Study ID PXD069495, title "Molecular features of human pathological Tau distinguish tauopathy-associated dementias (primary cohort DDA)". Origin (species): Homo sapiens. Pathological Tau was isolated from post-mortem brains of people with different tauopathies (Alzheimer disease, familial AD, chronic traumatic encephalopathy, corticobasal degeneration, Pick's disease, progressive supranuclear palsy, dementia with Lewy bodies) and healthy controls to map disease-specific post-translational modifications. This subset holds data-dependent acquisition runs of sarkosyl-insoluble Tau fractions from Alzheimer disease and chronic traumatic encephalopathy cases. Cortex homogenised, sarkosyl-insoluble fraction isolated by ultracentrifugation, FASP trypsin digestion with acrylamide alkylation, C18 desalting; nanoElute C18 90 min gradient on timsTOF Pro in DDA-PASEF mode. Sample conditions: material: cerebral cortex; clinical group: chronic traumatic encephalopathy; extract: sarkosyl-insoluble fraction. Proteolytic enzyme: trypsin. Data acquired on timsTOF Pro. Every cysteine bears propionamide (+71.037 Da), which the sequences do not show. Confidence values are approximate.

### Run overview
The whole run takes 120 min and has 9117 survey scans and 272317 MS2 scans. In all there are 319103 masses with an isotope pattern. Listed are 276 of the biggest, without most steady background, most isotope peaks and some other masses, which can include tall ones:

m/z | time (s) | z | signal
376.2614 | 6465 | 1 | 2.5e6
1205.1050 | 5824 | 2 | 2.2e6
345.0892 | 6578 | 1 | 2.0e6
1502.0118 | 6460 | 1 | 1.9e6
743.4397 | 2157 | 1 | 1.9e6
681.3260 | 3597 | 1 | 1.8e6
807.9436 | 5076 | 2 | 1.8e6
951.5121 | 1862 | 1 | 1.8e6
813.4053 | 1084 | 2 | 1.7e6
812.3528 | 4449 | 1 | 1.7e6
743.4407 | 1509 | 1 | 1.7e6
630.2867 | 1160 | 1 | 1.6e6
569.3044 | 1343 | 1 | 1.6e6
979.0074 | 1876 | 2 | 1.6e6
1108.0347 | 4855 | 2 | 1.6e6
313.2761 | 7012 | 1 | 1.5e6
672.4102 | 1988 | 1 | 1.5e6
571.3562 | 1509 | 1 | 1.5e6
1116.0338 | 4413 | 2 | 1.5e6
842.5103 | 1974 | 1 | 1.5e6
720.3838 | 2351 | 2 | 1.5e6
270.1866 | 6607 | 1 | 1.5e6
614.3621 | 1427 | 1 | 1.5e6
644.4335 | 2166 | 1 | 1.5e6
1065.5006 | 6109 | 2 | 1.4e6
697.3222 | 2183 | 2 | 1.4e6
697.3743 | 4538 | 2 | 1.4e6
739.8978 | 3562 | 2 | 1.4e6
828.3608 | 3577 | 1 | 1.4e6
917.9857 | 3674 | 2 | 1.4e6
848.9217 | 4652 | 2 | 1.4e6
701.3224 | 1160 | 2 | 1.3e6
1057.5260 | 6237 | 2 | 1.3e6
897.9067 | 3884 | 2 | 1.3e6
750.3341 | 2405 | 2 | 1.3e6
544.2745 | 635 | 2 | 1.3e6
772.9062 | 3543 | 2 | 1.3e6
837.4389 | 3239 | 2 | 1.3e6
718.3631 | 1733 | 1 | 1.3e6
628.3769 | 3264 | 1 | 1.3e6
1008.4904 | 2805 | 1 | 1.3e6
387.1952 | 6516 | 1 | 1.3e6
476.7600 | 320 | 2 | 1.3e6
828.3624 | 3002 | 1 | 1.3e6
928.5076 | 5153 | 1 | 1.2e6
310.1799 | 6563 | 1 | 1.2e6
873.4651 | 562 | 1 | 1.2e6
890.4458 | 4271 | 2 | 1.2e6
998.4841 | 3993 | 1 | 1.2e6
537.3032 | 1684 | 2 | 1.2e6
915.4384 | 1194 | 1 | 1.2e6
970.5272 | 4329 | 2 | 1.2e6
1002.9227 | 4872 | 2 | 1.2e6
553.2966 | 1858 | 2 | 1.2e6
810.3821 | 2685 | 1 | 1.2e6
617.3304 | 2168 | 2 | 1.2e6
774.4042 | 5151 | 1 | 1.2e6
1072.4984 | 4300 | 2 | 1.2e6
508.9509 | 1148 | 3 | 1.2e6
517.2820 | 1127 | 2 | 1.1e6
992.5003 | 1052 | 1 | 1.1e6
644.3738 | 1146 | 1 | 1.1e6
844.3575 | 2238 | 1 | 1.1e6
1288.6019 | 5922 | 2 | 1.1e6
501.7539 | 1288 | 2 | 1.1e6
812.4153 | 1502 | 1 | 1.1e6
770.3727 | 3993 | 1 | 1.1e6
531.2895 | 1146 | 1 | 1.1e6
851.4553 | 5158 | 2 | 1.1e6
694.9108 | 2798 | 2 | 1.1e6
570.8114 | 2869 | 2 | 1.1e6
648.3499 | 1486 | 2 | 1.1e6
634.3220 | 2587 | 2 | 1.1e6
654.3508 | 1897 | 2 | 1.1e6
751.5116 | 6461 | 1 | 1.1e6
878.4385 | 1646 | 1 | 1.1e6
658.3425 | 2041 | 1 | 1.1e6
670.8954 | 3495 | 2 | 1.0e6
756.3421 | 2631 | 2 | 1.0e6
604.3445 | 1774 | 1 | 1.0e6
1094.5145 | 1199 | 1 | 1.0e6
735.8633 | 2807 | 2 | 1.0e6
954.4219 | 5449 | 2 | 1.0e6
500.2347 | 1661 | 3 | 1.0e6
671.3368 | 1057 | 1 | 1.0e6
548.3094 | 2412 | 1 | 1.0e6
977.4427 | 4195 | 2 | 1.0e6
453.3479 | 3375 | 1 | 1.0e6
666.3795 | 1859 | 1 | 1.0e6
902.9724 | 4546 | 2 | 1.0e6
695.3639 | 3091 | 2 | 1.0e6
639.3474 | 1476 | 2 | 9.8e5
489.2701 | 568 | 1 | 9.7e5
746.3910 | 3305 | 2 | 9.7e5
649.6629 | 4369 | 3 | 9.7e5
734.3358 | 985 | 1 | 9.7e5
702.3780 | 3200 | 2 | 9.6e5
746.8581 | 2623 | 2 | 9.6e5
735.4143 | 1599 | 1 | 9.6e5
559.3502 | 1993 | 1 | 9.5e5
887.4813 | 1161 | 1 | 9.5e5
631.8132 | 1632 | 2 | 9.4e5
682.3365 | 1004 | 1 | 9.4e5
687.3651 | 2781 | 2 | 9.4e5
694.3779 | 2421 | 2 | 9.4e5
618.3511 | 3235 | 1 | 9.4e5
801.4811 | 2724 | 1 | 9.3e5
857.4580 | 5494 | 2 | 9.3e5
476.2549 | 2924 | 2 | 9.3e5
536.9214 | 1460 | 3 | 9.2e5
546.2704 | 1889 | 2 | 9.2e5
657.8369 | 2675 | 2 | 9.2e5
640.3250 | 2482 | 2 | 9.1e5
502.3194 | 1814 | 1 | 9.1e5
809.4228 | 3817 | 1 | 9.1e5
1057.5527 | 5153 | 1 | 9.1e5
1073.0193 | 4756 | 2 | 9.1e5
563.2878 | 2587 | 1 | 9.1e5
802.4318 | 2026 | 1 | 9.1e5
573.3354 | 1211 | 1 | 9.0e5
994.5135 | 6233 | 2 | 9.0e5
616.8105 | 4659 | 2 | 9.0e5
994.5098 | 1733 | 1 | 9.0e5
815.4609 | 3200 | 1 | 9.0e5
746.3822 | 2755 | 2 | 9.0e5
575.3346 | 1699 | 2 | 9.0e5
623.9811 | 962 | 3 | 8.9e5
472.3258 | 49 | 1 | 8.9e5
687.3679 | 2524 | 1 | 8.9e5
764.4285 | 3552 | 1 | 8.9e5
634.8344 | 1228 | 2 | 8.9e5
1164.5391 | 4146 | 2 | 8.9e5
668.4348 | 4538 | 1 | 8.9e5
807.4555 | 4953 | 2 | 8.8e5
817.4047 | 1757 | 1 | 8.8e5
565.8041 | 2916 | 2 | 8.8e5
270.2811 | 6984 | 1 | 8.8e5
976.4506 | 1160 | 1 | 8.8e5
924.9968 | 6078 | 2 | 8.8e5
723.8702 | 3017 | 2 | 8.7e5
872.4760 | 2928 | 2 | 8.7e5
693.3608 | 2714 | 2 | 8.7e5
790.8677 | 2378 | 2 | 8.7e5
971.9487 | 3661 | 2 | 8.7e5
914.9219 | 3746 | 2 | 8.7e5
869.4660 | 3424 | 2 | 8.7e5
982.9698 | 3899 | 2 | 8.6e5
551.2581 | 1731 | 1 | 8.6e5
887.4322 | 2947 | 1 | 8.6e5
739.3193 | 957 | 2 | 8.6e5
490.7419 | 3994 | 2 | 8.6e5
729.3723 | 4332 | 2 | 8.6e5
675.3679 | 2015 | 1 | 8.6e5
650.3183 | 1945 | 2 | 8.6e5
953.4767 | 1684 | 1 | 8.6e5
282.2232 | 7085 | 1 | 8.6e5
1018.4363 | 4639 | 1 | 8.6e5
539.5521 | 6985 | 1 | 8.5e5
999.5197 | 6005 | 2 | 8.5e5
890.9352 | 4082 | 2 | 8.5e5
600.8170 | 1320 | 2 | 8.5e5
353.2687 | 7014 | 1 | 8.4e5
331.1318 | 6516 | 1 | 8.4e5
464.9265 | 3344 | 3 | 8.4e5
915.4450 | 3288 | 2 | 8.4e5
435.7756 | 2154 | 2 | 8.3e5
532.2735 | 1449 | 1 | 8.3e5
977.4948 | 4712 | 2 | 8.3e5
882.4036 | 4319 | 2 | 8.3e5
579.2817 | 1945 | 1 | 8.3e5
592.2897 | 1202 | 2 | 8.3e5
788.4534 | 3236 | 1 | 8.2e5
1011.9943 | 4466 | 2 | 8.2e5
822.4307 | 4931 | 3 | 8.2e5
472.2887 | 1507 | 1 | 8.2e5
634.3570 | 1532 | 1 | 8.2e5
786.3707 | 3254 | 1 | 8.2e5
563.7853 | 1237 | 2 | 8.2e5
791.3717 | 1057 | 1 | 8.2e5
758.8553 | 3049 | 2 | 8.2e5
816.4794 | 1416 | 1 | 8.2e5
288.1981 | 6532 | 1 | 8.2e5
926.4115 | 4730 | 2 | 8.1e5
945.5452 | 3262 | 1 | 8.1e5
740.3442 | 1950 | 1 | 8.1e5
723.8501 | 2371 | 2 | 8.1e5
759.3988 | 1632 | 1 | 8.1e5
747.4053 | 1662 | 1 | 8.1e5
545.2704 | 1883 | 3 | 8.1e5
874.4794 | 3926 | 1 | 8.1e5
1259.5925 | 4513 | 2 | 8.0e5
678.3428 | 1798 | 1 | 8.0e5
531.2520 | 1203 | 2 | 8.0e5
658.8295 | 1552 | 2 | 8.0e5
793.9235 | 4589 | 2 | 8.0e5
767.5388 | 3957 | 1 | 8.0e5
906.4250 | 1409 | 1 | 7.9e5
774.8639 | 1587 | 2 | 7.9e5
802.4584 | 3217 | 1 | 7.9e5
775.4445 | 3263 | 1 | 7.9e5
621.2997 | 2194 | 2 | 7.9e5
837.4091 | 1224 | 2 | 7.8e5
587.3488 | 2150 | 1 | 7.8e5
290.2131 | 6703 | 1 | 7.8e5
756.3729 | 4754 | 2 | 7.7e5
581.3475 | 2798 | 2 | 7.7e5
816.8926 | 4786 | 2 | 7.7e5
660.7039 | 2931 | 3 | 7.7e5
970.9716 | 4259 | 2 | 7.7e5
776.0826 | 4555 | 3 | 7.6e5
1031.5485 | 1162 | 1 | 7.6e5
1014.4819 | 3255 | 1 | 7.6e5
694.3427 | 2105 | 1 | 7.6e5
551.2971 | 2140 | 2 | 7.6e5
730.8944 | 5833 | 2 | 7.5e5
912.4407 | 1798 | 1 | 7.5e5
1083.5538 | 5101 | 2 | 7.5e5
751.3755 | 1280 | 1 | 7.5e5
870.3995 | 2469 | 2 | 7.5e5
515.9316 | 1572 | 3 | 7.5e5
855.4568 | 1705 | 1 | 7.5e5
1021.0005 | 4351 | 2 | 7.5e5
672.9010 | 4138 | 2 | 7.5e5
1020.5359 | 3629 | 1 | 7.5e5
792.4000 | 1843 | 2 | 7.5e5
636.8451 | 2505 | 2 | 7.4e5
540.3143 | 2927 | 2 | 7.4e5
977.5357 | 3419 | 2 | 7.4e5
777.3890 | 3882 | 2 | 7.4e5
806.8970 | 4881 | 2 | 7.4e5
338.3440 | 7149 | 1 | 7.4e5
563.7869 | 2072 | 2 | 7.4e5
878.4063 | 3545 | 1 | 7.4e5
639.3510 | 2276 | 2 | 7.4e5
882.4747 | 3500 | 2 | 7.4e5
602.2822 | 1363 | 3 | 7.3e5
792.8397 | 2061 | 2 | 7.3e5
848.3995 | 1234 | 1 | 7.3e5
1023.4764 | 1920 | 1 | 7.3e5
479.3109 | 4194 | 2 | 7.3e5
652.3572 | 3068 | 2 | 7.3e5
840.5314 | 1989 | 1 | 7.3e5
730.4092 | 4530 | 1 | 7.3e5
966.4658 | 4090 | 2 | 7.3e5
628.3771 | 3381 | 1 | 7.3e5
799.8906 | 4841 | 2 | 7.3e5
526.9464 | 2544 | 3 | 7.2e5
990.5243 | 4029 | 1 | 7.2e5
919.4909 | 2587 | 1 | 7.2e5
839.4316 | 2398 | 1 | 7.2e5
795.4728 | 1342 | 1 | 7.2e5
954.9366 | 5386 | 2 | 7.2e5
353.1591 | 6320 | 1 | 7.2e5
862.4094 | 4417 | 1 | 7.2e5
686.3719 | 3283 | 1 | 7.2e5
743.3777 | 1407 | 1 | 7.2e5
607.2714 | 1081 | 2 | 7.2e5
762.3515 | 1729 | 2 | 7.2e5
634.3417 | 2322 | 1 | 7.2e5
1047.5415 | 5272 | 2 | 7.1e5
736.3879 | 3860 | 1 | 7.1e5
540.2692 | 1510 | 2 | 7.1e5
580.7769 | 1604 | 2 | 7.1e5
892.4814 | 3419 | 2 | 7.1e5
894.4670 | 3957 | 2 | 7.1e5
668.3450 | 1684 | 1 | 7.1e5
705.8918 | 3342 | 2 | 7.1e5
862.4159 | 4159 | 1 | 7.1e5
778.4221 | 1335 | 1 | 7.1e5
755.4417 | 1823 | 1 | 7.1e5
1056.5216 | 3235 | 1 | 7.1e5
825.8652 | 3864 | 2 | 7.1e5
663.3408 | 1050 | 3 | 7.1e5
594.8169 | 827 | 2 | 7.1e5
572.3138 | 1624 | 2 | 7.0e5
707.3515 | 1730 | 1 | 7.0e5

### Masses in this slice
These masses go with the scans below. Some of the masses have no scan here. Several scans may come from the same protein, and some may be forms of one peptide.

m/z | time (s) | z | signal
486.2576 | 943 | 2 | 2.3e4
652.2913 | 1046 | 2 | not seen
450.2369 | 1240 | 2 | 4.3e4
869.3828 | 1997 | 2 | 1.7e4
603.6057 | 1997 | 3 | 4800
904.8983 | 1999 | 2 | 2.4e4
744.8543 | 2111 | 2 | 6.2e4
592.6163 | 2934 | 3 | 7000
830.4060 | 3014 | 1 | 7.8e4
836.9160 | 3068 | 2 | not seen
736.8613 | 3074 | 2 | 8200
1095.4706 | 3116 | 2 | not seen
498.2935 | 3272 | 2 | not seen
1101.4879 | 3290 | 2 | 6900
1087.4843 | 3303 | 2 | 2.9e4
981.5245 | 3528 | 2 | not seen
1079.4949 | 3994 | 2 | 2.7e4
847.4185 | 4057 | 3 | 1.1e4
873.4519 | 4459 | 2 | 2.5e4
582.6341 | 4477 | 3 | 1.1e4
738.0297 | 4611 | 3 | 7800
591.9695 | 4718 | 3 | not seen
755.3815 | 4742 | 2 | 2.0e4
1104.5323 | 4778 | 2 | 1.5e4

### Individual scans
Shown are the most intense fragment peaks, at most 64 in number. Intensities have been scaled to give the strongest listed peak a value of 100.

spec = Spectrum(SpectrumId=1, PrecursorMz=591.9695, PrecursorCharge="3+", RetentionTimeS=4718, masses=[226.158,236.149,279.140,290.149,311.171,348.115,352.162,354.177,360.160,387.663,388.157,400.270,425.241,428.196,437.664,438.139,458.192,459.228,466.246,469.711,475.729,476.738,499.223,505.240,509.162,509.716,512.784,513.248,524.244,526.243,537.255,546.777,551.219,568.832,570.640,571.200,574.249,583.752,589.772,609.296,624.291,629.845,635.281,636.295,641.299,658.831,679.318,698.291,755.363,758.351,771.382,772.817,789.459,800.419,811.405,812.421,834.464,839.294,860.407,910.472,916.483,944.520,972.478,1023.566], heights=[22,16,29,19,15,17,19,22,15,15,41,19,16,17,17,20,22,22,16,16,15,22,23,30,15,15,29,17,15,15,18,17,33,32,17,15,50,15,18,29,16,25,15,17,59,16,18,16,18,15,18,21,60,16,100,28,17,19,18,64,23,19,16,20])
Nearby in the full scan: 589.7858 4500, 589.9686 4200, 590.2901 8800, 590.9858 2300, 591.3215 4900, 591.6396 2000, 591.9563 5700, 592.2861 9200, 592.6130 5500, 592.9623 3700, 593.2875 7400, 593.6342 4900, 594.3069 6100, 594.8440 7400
Assignment: [Formyl]-IMDYSLLVGIHDVDR (90%)
Protein: Phosphatidylinositol 5-phosphate 4-kinase type-2 beta (PIP4K2B, P78356)
Ion assignments: y2 = 290.149, int(HDV) = 352.162, a3 = 360.160, b3 = 388.157, b4 = 551.219, y10++ = 568.832, y5 = 641.299, y7 = 811.405, y8 = 910.472, y9 = 1023.566

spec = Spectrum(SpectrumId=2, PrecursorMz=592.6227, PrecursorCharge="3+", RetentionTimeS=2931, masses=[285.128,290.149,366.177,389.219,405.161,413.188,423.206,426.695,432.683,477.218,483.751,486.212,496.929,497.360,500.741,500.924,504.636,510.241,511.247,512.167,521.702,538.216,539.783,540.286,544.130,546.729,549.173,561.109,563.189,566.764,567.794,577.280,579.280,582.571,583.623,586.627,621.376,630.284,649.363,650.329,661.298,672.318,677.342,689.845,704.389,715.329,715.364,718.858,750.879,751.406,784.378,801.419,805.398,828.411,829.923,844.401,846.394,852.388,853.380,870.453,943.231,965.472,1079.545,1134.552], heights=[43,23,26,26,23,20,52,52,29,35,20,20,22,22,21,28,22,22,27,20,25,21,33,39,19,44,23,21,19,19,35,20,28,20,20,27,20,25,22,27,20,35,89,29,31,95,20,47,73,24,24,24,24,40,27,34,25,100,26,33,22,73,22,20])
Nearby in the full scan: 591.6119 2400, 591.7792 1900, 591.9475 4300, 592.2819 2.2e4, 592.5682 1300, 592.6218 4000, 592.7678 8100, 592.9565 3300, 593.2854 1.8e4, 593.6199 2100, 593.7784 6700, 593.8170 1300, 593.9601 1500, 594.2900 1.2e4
Assignment: CTFFQILHHTCQR (99%)
Protein: Syntaxin-binding protein 6 (STXBP6, Q8NFX7)
Ion assignments: int(FQI) = 389.219, b3-H2O = 405.161, int(FFQ) = 423.206, y6++ = 426.695, y3 = 477.218, y11+++ = 500.924, y8++ = 539.783, y8++ M+1 = 540.286, precursor-H2O+++ = 586.627, b10++ = 650.329, y10++ = 677.342, y5 = 715.329, y11++ = 750.879, y12++ = 801.419, y6 = 852.388, y7 = 965.472

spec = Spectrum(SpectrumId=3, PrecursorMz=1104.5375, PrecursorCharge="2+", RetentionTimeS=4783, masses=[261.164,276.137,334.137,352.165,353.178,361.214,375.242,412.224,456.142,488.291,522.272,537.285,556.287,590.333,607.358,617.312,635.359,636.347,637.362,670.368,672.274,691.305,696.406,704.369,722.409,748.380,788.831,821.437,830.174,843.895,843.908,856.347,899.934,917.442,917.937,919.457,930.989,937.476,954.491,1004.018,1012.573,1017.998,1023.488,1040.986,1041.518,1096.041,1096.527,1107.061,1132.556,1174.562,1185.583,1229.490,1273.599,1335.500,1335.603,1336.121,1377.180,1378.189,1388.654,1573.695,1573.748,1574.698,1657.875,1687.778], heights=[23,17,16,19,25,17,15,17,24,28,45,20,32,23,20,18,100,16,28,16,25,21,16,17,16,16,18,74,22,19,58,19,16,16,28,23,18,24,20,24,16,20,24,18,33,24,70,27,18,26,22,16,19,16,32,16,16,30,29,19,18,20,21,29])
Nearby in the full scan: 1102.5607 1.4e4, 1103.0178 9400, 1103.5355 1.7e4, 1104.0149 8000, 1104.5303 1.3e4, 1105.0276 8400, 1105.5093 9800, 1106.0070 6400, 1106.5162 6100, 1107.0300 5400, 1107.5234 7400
Assignment: FGAVFLWDSGSSVGEITGHNK (90%)
Protein: WD repeat-containing protein 1 (WDR1, O75083)
Ion assignments: b3 = 276.137, b5 = 522.272, y5 = 556.287, a6 = 607.358, b6 = 635.359, b7 = 821.437, y16++ = 843.908, y17++ = 917.442, y17++ M+1 = 917.937, y9-NH3 = 937.476, y9 = 954.491, b9 = 1023.488, y10 = 1041.518, precursor-NH3++ = 1096.041, y12 = 1185.583, y15 = 1573.748

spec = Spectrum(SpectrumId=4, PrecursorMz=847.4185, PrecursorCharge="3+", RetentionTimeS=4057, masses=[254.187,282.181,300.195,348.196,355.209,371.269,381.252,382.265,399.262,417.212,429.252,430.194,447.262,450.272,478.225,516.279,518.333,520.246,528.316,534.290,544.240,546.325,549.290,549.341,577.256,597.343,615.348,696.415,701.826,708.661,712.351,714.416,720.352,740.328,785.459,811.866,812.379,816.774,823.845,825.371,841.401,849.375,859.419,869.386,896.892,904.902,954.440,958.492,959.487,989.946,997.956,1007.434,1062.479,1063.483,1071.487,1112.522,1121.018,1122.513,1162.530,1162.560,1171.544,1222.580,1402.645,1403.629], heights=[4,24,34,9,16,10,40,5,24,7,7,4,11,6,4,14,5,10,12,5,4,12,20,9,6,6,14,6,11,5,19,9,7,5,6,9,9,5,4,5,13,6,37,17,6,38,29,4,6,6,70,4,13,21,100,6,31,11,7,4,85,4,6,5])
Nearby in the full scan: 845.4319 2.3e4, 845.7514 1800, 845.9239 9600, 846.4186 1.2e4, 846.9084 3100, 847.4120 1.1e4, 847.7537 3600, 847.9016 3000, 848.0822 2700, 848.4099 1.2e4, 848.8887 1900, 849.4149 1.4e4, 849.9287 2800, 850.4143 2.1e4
Assignment: VVTVFSVADGYSENNVFYGHHAK (99%)
Protein: WD repeat-containing protein 1 (WDR1, O75083)
Ion assignments: b3-H2O = 282.181, b3 = 300.195, y3 = 355.209, b4-H2O = 381.252, b4 = 399.262, int(VTVF) = 447.262, a5 = 518.333, b5-H2O = 528.316, b5 = 546.325, y5 = 549.290, b6-H2O = 615.348, y12++ = 701.826, y6 = 712.351, b7-H2O = 714.416, b8-H2O = 785.459, y14++ = 811.866, precursor-H2O+++ = 841.401, y7 = 859.419, y15++ = 869.386, y16++ = 904.902, y17++ = 954.440, y8 = 958.492, y18++ = 997.956, y19-H2O++ = 1062.479, y19++ = 1071.487, y20-NH3++ = 1112.522, y20++ = 1121.018, y21-H2O++ = 1162.530, y21++ = 1171.544, y12 = 1402.645

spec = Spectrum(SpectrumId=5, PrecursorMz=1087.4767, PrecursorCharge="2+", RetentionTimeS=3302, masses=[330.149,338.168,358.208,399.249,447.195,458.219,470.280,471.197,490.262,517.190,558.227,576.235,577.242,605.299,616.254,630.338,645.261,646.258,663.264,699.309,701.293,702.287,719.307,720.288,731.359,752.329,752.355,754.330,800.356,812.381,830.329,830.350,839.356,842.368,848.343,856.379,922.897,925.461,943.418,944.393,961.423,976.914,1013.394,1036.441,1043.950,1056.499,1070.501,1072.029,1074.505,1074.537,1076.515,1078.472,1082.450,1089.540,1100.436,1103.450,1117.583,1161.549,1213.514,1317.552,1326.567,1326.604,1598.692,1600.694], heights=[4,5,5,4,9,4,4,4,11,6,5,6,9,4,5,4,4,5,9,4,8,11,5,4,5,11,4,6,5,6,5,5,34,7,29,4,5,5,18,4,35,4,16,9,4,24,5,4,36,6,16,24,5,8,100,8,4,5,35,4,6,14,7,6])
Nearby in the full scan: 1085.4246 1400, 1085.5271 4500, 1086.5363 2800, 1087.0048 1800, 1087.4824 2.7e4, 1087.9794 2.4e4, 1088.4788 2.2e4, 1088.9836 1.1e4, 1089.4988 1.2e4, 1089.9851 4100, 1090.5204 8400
Assignment: MTVDESGQLISCSM[Oxidation]DDTVR (99%)
Protein: WD repeat-containing protein 1 (WDR1, O75083)
Ion assignments: y3-NH3 = 358.208, b4 = 447.195, y4 = 490.262, b5-H2O = 558.227, b5 = 576.235, y5 = 605.299, b6-H2O = 645.261, b6 = 663.264, b7-H2O = 702.287, y12-NH3++ = 719.307, b7 = 720.288, y6 = 752.329, b8-H2O = 830.329, y7 = 839.356, b8 = 848.343, b9-H2O = 943.418, b9-NH3 = 944.393, b9 = 961.423, y8 = 1013.394, y9-CH4SO = 1036.441, b10-H2O = 1056.499, b10 = 1074.505, precursor-H2O++ = 1078.472, y9 = 1100.436, b11 = 1161.549, y10 = 1213.514, y11 = 1326.604, y14 = 1598.692

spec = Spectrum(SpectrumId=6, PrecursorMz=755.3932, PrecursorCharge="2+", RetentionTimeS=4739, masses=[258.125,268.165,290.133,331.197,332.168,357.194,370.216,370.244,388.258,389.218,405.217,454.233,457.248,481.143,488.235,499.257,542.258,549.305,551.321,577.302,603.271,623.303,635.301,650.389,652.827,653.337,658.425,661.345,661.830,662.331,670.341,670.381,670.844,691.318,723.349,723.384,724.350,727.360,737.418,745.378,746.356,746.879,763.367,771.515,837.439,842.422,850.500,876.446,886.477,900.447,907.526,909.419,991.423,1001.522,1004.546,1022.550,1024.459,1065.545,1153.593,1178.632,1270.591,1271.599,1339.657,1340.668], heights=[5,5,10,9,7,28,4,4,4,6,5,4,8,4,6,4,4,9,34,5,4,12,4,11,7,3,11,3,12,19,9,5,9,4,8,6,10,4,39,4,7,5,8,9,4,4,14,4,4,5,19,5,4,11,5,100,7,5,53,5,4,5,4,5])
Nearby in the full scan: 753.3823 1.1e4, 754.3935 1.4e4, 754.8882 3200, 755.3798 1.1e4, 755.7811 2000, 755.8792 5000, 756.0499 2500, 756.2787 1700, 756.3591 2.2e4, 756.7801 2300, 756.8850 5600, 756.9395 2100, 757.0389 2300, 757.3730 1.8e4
Assignment: M[Oxidation]AIIDILTPYDTK (50%) or something unlisted (50%)
Protein: Phosphatidylinositol 5-phosphate 4-kinase type-2 beta (PIP4K2B, P78356), if the peptide is right
Ion assignments: b3-CH4SO = 268.165, b3 = 332.168, b5-H2O = 542.258, y5 = 623.303, y6 = 724.350, precursor-NH3++ = 746.879, y7 = 837.439, y9 = 1065.545, y10 = 1178.632

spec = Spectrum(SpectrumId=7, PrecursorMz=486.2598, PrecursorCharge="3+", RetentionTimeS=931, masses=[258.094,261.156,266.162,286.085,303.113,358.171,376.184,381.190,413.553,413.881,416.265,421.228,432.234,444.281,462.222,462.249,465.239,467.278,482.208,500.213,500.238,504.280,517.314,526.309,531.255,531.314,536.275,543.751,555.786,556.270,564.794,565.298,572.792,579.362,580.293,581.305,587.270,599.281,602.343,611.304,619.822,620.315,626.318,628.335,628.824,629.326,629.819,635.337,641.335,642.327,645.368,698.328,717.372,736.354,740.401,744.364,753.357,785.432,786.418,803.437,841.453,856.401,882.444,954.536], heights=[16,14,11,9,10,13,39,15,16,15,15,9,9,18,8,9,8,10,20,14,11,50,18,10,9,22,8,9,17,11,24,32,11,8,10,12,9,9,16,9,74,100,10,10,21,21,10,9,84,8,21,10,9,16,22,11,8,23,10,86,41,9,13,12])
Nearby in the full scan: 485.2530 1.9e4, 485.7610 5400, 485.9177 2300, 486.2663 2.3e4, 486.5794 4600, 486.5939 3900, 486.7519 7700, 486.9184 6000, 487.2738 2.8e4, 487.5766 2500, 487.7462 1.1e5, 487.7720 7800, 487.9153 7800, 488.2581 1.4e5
Assignment: SIQCLTVHKN[Deamidated]GGK (98%)
Protein: WD repeat-containing protein 1 (WDR1, O75083)
Ion assignments: y3 = 261.156, int(HK) = 266.162, int(QC) = 303.113, y4-H2O = 358.171, y4 = 376.184, int(HKN[Deamidated]) = 381.190, y8++ = 421.228, y5 = 504.280, y10-H2O++ = 555.786, y10++ = 564.794, y10++ M+1 = 565.298, b5-NH3 = 599.281, y11-H2O++ = 619.822, y11-NH3++ = 620.315, y11++ = 628.824, y11++ M+1 = 629.326, y6 = 641.335, y7 = 740.401, y8 = 841.453, y9 = 954.536

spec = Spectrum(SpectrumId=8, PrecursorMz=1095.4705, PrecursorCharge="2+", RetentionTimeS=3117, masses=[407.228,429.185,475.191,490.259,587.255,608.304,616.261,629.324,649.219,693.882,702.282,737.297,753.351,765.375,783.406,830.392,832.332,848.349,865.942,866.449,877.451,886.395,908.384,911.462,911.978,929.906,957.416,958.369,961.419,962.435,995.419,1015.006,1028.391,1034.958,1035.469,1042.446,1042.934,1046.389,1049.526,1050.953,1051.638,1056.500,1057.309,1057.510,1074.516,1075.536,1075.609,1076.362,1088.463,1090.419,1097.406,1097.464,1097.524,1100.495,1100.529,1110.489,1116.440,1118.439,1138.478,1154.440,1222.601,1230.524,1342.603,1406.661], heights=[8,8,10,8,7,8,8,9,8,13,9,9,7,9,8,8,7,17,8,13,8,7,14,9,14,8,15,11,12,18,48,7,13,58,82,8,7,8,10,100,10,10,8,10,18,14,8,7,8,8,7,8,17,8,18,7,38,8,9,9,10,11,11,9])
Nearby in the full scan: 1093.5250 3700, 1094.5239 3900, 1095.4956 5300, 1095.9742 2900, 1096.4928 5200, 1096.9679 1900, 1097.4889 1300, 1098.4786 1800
Assignment: MTVDESGQLISCSM[Dioxidation]DDTVR (35%) or something unlisted (65%)
Protein: WD repeat-containing protein 1 (WDR1, O75083), if the peptide is right
Ion assignments: b4-H2O = 429.185, y4 = 490.259, b7-H2O = 702.282, b8 = 848.349, y16++ = 929.906, b9 = 961.419, b10-H2O = 1056.500, b10-H2O M+1 = 1057.510, b10 = 1074.516, y9 = 1116.440, y11 = 1342.603

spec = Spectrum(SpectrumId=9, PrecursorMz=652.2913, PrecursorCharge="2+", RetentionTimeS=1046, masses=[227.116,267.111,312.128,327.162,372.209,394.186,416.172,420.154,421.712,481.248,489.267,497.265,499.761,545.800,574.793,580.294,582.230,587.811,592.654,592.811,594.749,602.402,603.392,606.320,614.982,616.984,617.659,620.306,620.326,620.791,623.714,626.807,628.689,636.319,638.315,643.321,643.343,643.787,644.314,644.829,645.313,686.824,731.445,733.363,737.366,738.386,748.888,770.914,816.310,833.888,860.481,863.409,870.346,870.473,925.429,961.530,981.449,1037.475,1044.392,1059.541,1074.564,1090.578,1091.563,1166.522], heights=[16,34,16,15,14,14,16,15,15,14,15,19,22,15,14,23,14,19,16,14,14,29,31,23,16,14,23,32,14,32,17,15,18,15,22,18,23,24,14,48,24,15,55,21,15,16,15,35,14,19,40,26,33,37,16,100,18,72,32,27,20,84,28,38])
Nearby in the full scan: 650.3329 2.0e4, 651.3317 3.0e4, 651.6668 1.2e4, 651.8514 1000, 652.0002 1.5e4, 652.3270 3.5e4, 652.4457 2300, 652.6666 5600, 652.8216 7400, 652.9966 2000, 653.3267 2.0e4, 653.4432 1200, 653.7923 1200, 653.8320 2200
Assignment: HEGVSCDACLK (99%)
Protein: E3 ubiquitin-protein ligase KCMF1 (KCMF1, Q9P0J7)
Ion assignments: b2 = 267.111, y5 = 620.306, precursor-NH3++ = 643.787, b8 = 870.346, y9 = 1037.475, b9 = 1044.392, y10 = 1166.522

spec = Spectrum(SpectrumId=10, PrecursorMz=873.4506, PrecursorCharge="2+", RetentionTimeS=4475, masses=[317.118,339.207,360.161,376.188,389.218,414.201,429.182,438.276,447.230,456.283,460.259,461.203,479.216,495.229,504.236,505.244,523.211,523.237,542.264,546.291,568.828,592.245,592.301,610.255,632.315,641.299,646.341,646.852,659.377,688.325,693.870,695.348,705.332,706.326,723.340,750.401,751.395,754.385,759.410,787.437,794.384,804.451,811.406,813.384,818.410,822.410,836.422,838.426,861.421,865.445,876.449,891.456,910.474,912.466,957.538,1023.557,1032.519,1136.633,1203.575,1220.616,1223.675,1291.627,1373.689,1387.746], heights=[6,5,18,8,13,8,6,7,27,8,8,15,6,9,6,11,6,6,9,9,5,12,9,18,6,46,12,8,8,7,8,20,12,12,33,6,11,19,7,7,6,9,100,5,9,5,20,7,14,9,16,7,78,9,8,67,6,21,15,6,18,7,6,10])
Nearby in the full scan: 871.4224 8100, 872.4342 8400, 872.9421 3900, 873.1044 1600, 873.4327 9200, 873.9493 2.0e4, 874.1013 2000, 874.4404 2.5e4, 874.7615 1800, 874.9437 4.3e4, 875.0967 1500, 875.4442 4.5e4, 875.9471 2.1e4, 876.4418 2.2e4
Against scan 1, the neutral mass is about 28.00 Da lighter. Recurring here: that scan's y5, y7, y8, y9 and y10++. Shifted by that mass: that scan's b3 to 360.161.
Assignment: IMDYSLLVGIHDVDR (99%)
Protein: Phosphatidylinositol 5-phosphate 4-kinase type-2 beta (PIP4K2B, P78356)
Ion assignments: b3 = 360.161, y3 = 389.218, y8-NH3++ = 447.230, int(DYSL) = 479.216, y4 = 504.236, y10++ = 568.828, b5-H2O = 592.245, b5 = 610.255, y5 = 641.299, y12++ = 693.870, a6 = 695.348, b6-H2O = 705.332, b6 = 723.340, y13++ = 751.395, y6 = 754.385, y7-NH3 = 794.384, y7 = 811.406, b7-H2O = 818.410, b7 = 836.422, y8 = 910.474, y9 = 1023.557, y10 = 1136.633, y11 = 1223.675

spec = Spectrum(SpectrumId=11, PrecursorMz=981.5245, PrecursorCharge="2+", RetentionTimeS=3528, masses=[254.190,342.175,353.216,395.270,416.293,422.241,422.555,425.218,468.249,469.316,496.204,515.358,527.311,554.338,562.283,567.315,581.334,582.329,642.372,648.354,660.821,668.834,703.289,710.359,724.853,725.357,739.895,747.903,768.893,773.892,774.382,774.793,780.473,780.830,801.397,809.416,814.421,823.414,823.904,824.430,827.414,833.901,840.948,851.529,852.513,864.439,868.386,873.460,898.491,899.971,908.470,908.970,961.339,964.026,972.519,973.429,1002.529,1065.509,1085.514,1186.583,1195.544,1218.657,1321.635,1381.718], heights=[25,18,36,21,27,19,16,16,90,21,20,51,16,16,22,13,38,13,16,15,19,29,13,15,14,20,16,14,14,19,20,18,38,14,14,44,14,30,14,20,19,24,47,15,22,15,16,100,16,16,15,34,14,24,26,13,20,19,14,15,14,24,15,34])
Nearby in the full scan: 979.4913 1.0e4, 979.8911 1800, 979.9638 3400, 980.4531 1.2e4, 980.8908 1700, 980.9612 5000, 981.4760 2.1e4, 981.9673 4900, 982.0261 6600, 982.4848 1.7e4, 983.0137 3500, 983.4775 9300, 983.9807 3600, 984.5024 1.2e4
Assignment: PALADIYTEHAHQVVVAK (98%)
Protein: WD repeat-containing protein 1 (WDR1, O75083)
Ion assignments: a3 = 254.190, b4 = 353.216, y4 = 416.293, b5 = 468.249, y5 = 515.358, b6 = 581.334, y13++ = 747.903, b14++ = 773.892, y7 = 780.473, b15-H2O++ = 814.421, b15++ = 823.414, b8-H2O = 827.414, y15++ = 840.948, b16-NH3++ = 864.439, b17-NH3++ = 899.971, b17++ = 908.470, precursor-H2O++ = 972.519, y11 = 1218.657, y12 = 1381.718

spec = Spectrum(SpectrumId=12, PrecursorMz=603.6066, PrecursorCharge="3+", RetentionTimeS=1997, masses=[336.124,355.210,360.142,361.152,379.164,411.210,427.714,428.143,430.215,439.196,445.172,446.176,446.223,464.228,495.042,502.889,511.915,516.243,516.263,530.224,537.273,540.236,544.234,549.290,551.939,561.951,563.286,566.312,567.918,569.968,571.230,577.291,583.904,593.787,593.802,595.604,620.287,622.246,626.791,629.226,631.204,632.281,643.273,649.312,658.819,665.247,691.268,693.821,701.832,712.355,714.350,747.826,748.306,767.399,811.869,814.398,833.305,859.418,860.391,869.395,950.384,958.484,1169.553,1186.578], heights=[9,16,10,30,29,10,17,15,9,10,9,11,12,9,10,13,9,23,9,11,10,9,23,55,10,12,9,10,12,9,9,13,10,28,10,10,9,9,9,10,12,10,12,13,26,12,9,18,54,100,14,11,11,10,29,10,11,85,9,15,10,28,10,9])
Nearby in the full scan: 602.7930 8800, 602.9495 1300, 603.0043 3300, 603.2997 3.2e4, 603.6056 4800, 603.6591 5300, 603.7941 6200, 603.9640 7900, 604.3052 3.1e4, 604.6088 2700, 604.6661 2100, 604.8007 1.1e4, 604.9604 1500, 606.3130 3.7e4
Compared with scan 4, this peptide measures about 731.44 Da lighter. The peaks in common include that scan's y3, y5, y6, y7, y8, y12++, y14++ and y15++.
Assignment: ADGYSENNVFYGHHAK (99%)
Protein: WD repeat-containing protein 1 (WDR1, O75083)
Ion assignments: y3 = 355.210, y7++ = 430.215, y5 = 549.290, y10++ = 593.787, y11-H2O++ = 649.312, y12++ = 701.832, y6 = 712.355, y14++ = 811.869, b8-H2O = 833.305, y7 = 859.418, y15-H2O++ = 860.391, y15++ = 869.395, b9 = 950.384, y8 = 958.484, y10-NH3 = 1169.553, y10 = 1186.578

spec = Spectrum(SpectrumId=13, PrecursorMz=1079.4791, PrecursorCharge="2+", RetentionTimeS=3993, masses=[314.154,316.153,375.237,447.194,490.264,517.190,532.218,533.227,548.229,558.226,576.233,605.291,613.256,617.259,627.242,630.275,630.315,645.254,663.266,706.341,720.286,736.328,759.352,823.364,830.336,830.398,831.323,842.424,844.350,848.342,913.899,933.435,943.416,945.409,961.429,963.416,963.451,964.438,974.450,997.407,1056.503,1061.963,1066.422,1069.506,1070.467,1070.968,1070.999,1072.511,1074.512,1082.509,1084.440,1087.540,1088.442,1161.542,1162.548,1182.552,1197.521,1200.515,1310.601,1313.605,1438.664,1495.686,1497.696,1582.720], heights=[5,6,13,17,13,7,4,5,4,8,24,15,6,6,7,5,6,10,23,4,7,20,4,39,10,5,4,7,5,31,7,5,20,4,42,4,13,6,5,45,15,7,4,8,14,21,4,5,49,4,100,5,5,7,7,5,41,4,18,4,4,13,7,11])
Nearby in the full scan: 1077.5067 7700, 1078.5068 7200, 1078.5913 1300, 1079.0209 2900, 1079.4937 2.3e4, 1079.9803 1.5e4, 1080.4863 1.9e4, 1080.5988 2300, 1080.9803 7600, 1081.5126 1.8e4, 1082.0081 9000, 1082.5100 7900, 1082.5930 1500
Relative to scan 5, the neutral mass is about 16.00 Da lighter. Recurring here: that scan's b6, b7, b8, b9, b10, b11, y4 and y5. Shifted by that mass: scan 5's y6 to 736.328, y7 to 823.364, y8 to 997.407, y9 to 1084.440, y10 to 1197.521.
Assignment: MTVDESGQLISCSMDDTVR (99%)
Protein: WD repeat-containing protein 1 (WDR1, O75083)
Ion assignments: b3-H2O = 314.154, int(TVD) = 316.153, y3 = 375.237, b4 = 447.194, y4 = 490.264, b5-H2O = 558.226, b5 = 576.233, y5 = 605.291, b6-H2O = 645.254, b6 = 663.266, b7 = 720.286, y6 = 736.328, y7 = 823.364, b8-H2O = 830.336, b8-NH3 = 831.323, b8 = 848.342, y16++ = 913.899, a9 = 933.435, b9-H2O = 943.416, b9 = 961.429, y8 = 997.407, b10-H2O = 1056.503, y9-H2O = 1066.422, precursor-H2O++ = 1070.467, precursor-NH3++ = 1070.968, b10 = 1074.512, y9 = 1084.440, b11 = 1161.542, b11 M+1 = 1162.548, y10 = 1197.521, y11 = 1310.601, y12 = 1438.664, y13 = 1495.686, y14 = 1582.720

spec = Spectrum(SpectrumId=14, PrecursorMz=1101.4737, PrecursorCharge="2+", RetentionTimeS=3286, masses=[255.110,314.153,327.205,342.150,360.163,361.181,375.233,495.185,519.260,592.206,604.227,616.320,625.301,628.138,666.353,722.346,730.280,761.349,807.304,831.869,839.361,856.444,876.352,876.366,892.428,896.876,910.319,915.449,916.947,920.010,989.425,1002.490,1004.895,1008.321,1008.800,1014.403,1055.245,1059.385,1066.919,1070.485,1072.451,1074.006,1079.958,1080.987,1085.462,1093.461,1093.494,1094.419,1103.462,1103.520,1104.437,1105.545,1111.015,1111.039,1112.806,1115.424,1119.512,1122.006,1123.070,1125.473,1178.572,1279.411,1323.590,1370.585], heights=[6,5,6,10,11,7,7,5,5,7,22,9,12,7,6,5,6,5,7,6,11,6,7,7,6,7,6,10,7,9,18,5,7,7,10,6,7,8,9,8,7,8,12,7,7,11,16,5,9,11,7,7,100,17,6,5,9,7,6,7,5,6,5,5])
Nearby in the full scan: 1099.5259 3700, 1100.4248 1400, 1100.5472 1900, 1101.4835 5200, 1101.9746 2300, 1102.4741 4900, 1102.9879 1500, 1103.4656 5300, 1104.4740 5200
Assignment: [Formyl]-MTVDESGQLISCSM[Oxidation]DDTVR (40%) or something unlisted (60%)
Protein: WD repeat-containing protein 1 (WDR1, O75083), if the peptide is right
Ion assignments: b3-H2O = 342.150, b3 = 360.163, y3 = 375.233, b5 = 604.227, b7-H2O = 730.280, y7 = 839.361, b8 = 876.352, b9 = 989.425, b10-NH3 = 1085.462

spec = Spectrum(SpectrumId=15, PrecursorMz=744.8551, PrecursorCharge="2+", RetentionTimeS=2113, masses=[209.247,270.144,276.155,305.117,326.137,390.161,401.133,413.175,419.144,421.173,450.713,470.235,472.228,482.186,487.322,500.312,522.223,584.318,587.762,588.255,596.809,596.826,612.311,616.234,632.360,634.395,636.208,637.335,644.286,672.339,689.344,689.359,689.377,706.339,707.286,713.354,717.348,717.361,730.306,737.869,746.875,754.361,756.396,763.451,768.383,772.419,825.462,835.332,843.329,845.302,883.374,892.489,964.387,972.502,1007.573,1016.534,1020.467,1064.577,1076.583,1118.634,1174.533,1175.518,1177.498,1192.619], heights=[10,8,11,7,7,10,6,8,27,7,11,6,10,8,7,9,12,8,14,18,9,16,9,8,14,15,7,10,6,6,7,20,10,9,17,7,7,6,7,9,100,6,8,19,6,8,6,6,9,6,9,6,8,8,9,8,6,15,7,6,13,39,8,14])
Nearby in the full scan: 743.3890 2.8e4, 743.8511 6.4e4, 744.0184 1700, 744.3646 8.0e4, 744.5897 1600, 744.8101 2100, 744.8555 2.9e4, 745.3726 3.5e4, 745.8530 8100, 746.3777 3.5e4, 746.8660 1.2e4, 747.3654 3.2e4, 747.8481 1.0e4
Assignment: SSEDVAEM[Oxidation]HNILK (55%) or something unlisted (45%)
Protein: Phosphatidylinositol 5-phosphate 4-kinase type-2 beta (PIP4K2B, P78356), if the peptide is right
Ion assignments: b4-H2O = 401.133, b4 = 419.144, y4 = 487.322

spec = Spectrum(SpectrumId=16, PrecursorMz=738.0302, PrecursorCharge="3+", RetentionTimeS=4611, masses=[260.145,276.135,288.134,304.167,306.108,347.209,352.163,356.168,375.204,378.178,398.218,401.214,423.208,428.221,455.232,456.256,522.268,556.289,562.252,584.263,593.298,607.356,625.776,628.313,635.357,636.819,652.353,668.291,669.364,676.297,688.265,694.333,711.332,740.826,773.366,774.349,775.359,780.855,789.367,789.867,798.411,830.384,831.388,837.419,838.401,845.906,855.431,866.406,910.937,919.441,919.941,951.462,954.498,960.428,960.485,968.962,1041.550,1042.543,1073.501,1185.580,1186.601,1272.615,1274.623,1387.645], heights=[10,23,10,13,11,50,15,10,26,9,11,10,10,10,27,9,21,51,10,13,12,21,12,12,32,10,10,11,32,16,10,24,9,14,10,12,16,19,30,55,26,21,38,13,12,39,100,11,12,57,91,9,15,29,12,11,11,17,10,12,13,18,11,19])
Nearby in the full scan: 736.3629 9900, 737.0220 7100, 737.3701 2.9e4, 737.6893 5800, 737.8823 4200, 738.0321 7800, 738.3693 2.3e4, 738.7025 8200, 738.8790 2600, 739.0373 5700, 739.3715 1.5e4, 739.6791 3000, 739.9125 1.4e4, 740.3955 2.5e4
Relative to scan 3, the neutral mass is about 4.01 Da heavier. The peaks in common include that scan's b3, b5, b6, y5, y9 and y12. Shifted by that mass, divided by the ion's charge: that scan's y16++ to 845.906, y17++ to 919.441.
Assignment: FGAVFLW[Trp->Kynurenin]DSGSSVGEITGHNK (90%)
Protein: WD repeat-containing protein 1 (WDR1, O75083)
Ion assignments: b3 = 276.135, int(LW[Trp->Kynurenin]) = 304.167, int(W[Trp->Kynurenin]D) = 306.108, a4 = 347.209, b4 = 375.204, y3 = 398.218, y8++ = 428.221, y4 = 455.232, b5 = 522.268, y5 = 556.289, y12++ = 593.298, b6 = 635.357, y13++ = 636.819, y6-NH3 = 652.353, y6 = 669.364, y14++ = 694.333, y15-NH3++ = 780.855, y15++ = 789.367, y15++ M+1 = 789.867, y7 = 798.411, y8-H2O = 837.419, y8-NH3 = 838.401, y16++ = 845.906, y8 = 855.431, y17-NH3++ = 910.937, y17++ = 919.441, y17++ M+1 = 919.941, y9 = 954.498, y18++ = 968.962, y10 = 1041.550, y12 = 1185.580, y13 = 1272.615, y14 = 1387.645

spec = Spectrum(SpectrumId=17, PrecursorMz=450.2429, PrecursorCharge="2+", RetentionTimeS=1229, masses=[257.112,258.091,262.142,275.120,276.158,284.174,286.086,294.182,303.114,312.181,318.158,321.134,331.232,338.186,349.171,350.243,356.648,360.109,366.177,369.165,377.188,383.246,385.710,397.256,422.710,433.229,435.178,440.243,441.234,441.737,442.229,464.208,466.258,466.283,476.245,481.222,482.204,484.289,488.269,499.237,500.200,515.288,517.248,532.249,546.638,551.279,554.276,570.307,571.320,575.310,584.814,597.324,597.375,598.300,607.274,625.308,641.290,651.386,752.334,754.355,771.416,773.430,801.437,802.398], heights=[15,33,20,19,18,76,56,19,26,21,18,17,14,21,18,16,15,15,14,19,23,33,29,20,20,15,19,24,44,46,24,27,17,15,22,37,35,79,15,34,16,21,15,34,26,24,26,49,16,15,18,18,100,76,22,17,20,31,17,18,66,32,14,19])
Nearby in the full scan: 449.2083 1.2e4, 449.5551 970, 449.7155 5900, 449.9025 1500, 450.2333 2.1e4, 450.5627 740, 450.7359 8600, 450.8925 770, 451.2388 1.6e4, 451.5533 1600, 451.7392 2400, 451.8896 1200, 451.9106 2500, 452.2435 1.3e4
Assignment: QCLTVHK (99%)
Protein: WD repeat-containing protein 1 (WDR1, O75083)
Ion assignments: a2 = 275.120, y2 = 284.174, b2-NH3 = 286.086, b2 = 303.114, int(TVH) = 338.186, b6++ = 377.188, y3 = 383.246, precursor-H2O++ = 441.234, precursor-NH3++ = 441.737, y4-H2O = 466.283, y4 = 484.289, b4-H2O = 499.237, b4 = 517.248, y5 = 597.375, b5-H2O = 598.300, y6 = 771.416

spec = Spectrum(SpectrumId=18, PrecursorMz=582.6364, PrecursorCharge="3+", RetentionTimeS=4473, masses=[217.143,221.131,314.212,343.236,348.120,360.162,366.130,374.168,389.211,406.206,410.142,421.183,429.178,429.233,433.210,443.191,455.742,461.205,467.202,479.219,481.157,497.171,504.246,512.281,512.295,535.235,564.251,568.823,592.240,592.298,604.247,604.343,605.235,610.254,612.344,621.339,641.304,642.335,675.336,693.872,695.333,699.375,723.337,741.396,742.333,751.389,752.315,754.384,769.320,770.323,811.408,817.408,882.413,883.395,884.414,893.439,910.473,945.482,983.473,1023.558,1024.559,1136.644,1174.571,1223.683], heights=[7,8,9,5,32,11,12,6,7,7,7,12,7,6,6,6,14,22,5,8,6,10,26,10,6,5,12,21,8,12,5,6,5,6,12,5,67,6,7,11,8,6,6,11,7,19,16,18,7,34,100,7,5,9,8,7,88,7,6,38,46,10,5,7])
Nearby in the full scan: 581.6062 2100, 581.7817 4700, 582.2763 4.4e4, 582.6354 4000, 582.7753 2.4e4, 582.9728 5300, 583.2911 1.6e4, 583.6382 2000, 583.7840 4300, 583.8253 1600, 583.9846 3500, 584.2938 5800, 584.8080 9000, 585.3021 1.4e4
Same neutral mass as scan 10, in a different charge state and at about the same time. The peaks in common include scan 10's y7, y8, y9, y10, y10++, y11, y12++ and y13++.
Assignment: IMDYSLLVGIHDVDR (99%)
Protein: Phosphatidylinositol 5-phosphate 4-kinase type-2 beta (PIP4K2B, P78356)
Ion assignments: int(DYS-H2O) = 348.120, b3 = 360.162, int(DYS) = 366.130, y3 = 389.211, y7++ = 406.206, y8++ = 455.742, int(MDYS) = 497.171, y4 = 504.246, y9++ = 512.281, y10++ = 568.823, b5-H2O = 592.240, b5 = 610.254, y11++ = 612.344, y5 = 641.304, y12++ = 693.872, b6 = 723.337, y13++ = 751.389, y6 = 754.384, y7 = 811.408, y8-NH3 = 893.439, y8 = 910.473, y9 = 1023.558, y9 M+1 = 1024.559, y10 = 1136.644, y11 = 1223.683

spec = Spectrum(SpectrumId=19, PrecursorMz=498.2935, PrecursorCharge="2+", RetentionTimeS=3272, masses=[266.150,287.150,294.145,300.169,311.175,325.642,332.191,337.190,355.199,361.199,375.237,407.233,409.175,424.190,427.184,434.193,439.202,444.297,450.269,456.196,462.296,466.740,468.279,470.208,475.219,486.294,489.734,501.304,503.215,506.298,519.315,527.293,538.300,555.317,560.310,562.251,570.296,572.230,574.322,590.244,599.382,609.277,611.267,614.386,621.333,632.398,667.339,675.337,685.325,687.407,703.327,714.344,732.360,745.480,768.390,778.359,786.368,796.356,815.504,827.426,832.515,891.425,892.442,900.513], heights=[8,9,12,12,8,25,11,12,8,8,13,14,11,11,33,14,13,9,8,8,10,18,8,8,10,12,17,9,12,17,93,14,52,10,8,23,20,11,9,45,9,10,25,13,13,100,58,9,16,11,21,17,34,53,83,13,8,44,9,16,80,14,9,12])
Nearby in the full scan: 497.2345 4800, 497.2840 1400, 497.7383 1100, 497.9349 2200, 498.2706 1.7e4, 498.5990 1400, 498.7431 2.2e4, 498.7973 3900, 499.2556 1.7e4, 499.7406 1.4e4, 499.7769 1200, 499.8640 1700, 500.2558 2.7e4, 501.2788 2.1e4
Assignment: YSILGTTLK (99%)
Protein: WD repeat-containing protein 1 (WDR1, O75083)
Ion assignments: y4 = 462.296, y5-H2O = 501.304, y5 = 519.315, y6-H2O = 614.386, y6 = 632.398, y7 = 745.480, y8 = 832.515

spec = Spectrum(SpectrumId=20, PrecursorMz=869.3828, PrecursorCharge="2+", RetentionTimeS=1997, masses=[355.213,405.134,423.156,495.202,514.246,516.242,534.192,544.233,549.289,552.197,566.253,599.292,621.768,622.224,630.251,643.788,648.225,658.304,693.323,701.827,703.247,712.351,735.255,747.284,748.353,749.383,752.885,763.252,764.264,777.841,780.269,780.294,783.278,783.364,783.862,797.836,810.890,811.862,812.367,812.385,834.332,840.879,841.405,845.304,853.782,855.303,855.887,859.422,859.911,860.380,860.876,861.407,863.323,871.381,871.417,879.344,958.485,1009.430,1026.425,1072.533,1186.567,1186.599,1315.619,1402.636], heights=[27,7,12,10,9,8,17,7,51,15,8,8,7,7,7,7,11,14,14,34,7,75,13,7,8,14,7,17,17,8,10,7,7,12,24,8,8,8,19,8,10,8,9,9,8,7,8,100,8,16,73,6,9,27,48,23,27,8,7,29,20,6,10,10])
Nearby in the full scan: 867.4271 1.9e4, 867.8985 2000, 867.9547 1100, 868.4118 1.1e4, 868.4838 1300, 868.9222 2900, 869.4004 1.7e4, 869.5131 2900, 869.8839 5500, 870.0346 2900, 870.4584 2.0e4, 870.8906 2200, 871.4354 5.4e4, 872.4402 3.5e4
Relative to scan 12, the neutral mass is about 71.05 Da lighter. Recurring here: scan 12's y3, y5, y6, y7, y8, y10, y12++ and y14++. Shifted by that mass: that scan's b9 to 879.344 (b8 here).
Assignment: DGYSENNVFYGHHAK (99%)
Protein: WD repeat-containing protein 1 (WDR1, O75083)
Ion assignments: y3 = 355.213, b4-H2O = 405.134, b4 = 423.156, b5-H2O = 534.192, y5 = 549.289, b5 = 552.197, b6-H2O = 648.225, y11++ = 658.304, y12-NH3++ = 693.323, y12++ = 701.827, y6 = 712.351, b7-NH3 = 763.252, b7 = 780.269, y13++ = 783.364, y14++ = 811.862, y7 = 859.422, precursor-H2O++ = 860.380, precursor-NH3++ = 860.876, b8 = 879.344, y8 = 958.485, b9 = 1026.425, y9 = 1072.533, y10 = 1186.567, y11 = 1315.619, y12 = 1402.636

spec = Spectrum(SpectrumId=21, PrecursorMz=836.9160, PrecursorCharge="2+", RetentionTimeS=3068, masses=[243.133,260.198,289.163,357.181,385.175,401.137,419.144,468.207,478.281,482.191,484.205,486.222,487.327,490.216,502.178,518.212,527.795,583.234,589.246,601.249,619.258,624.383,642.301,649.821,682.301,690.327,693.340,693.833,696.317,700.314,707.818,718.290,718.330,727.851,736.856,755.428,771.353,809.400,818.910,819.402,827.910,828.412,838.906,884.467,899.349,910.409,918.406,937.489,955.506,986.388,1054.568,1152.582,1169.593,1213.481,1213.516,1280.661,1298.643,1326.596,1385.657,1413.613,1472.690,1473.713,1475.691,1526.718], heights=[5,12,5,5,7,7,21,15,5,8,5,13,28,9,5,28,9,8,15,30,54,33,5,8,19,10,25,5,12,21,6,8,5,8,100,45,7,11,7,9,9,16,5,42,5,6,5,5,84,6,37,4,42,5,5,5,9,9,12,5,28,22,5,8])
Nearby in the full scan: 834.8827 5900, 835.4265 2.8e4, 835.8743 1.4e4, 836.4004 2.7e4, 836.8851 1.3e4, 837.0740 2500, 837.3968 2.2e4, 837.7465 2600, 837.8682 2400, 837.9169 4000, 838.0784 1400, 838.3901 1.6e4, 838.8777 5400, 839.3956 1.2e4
Assignment: TVSSEDVAEMHNILK (99%)
Protein: Phosphatidylinositol 5-phosphate 4-kinase type-2 beta (PIP4K2B, P78356)
Ion assignments: y2 = 260.198, b4-H2O = 357.181, int(SSED) = 419.144, int(HNIL) = 478.281, b5-H2O = 486.222, y4 = 487.327, y9++ = 527.795, b6-H2O = 601.249, b6 = 619.258, y5 = 624.383, y11++ = 649.821, a7 = 690.327, y12++ = 693.340, b7-H2O = 700.314, b7 = 718.330, y13-H2O++ = 727.851, y13++ = 736.856, y6 = 755.428, b8-H2O = 771.353, precursor-H2O++ = 827.910, precursor-NH3++ = 828.412, y7 = 884.467, b9 = 918.406, y8-H2O = 937.489, y8 = 955.506, y9 = 1054.568, y10-NH3 = 1152.582, y10 = 1169.593, y11 = 1298.643, y12 = 1385.657, b13 = 1413.613, y13 = 1472.690, b14 = 1526.718

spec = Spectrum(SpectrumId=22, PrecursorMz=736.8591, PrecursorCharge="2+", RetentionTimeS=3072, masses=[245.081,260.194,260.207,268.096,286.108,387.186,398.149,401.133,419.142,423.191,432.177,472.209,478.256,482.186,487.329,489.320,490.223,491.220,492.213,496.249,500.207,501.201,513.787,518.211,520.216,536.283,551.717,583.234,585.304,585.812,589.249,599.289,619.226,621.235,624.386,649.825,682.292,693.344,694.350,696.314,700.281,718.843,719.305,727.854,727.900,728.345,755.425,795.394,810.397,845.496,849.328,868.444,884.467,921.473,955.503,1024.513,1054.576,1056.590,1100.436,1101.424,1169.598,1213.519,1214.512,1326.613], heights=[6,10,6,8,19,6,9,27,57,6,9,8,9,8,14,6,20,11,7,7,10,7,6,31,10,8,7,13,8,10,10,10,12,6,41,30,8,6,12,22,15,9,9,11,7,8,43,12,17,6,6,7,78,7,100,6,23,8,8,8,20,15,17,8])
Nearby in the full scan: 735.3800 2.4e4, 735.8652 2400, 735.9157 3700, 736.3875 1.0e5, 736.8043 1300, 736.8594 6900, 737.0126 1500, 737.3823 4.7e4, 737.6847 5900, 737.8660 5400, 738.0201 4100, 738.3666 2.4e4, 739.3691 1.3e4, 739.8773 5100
Compared with scan 21, this peptide measures about 200.11 Da lighter. Recurring here: scan 21's y5, y6, y7, y8, y9, y10, y11++ and y12++. Moved by the same mass: scan 21's b6 to 419.142 (b4 here), b7 to 518.211 (b5 here), b13 to 1213.519 (b11 here), b14 to 1326.613 (b12 here).
Assignment: SSEDVAEMHNILK (99%)
Protein: Phosphatidylinositol 5-phosphate 4-kinase type-2 beta (PIP4K2B, P78356)
Ion assignments: y2 = 260.194, b3-H2O = 286.108, int(EMH) = 398.149, b4-H2O = 401.133, b4 = 419.142, y8++ = 478.256, y4 = 487.329, b5 = 518.211, y10++ = 585.304, b6 = 589.249, y5 = 624.386, y11++ = 649.825, y12++ = 693.344, b7-H2O = 700.281, precursor-H2O++ = 727.854, precursor-NH3++ = 728.345, y6 = 755.425, b8 = 849.328, y7 = 884.467, y8 = 955.503, y9 = 1054.576, b10 = 1100.436, y10 = 1169.598, b11 = 1213.519, b11 M+1 = 1214.512, b12 = 1326.613

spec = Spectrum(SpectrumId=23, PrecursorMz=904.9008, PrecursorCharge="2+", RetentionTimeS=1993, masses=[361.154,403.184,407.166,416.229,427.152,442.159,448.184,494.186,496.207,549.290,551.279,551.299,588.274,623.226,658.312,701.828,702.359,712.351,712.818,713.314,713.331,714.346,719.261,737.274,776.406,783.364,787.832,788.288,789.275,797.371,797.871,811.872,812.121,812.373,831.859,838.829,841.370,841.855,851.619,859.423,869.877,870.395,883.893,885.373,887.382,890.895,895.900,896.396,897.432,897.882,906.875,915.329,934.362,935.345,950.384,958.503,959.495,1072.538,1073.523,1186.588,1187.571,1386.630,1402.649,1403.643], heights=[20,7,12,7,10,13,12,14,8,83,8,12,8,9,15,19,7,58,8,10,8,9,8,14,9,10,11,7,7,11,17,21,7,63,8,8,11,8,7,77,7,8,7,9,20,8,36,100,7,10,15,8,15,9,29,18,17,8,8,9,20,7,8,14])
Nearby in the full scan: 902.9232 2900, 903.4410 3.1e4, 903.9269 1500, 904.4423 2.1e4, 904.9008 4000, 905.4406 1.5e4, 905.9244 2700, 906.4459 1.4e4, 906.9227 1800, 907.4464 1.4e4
Same neutral mass as scan 12, in a different charge state and at about the same time. Recurring here: scan 12's b9, y5, y6, y7, y8, y10, y12++ and y14++.
Assignment: ADGYSENNVFYGHHAK (99%)
Protein: WD repeat-containing protein 1 (WDR1, O75083)
Ion assignments: int(GHHA) = 403.184, b5 = 494.186, y5 = 549.290, b6 = 623.226, y11++ = 658.312, y12++ = 701.828, y6 = 712.351, b7-H2O = 719.261, b7 = 737.274, y13++ = 783.364, b14-NH3++ = 787.832, y14++ = 811.872, b15++ = 831.859, y7 = 859.423, precursor-H2O++ = 895.900, precursor-NH3++ = 896.396, b9 = 950.384, y8 = 958.503, y9 = 1072.538, y10 = 1186.588, y12 = 1402.649

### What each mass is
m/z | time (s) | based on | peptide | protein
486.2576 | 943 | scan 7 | SIQCLTVHKN[Deamidated]GGK | WDR1
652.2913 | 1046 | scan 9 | HEGVSCDACLK | KCMF1
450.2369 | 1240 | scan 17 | QCLTVHK | WDR1
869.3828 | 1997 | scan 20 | DGYSENNVFYGHHAK | WDR1
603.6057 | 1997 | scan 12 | ADGYSENNVFYGHHAK | WDR1
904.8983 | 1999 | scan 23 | ADGYSENNVFYGHHAK | WDR1
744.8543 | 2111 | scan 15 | SSEDVAEM[Oxidation]HNILK (uncertain) | PIP4K2B, if the peptide is right
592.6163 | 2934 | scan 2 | CTFFQILHHTCQR | STXBP6
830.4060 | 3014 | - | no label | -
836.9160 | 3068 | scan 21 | TVSSEDVAEMHNILK | PIP4K2B
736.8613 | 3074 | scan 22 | SSEDVAEMHNILK | PIP4K2B
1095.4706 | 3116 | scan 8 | MTVDESGQLISCSM[Dioxidation]DDTVR (only a guess) | WDR1, if the peptide is right
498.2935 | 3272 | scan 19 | YSILGTTLK | WDR1
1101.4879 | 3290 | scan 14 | [Formyl]-MTVDESGQLISCSM[Oxidation]DDTVR (only a guess) | WDR1, if the peptide is right
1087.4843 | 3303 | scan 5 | MTVDESGQLISCSM[Oxidation]DDTVR | WDR1
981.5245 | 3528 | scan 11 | PALADIYTEHAHQVVVAK | WDR1
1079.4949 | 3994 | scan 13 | MTVDESGQLISCSMDDTVR | WDR1
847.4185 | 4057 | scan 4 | VVTVFSVADGYSENNVFYGHHAK | WDR1
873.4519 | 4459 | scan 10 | IMDYSLLVGIHDVDR | PIP4K2B
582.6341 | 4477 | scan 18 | IMDYSLLVGIHDVDR | PIP4K2B
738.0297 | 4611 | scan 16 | FGAVFLW[Trp->Kynurenin]DSGSSVGEITGHNK | WDR1
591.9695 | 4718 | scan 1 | [Formyl]-IMDYSLLVGIHDVDR | PIP4K2B
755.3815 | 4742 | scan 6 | M[Oxidation]AIIDILTPYDTK (uncertain) | PIP4K2B, if the peptide is right
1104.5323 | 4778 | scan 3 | FGAVFLWDSGSSVGEITGHNK | WDR1

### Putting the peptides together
- Scans 1, 10, 18, 21 and 22: 3 peptides of Phosphatidylinositol 5-phosphate 4-kinase type-2 beta (PIP4K2B, P78356). These scans cover residues 151-165 and 276-290 of its 416 residues. Scans 6 and 15 may belong here too.
- Scans 3, 4, 5, 7, 11, 12, 13, 16, 17, 19, 20 and 23: 9 peptides of WD repeat-containing protein 1 (WDR1, O75083). These scans cover residues 48-65, 127-147, 322-334, 371-389, 472-480 and 512-534 of its 606 residues. Scans 8 and 14 may belong here too.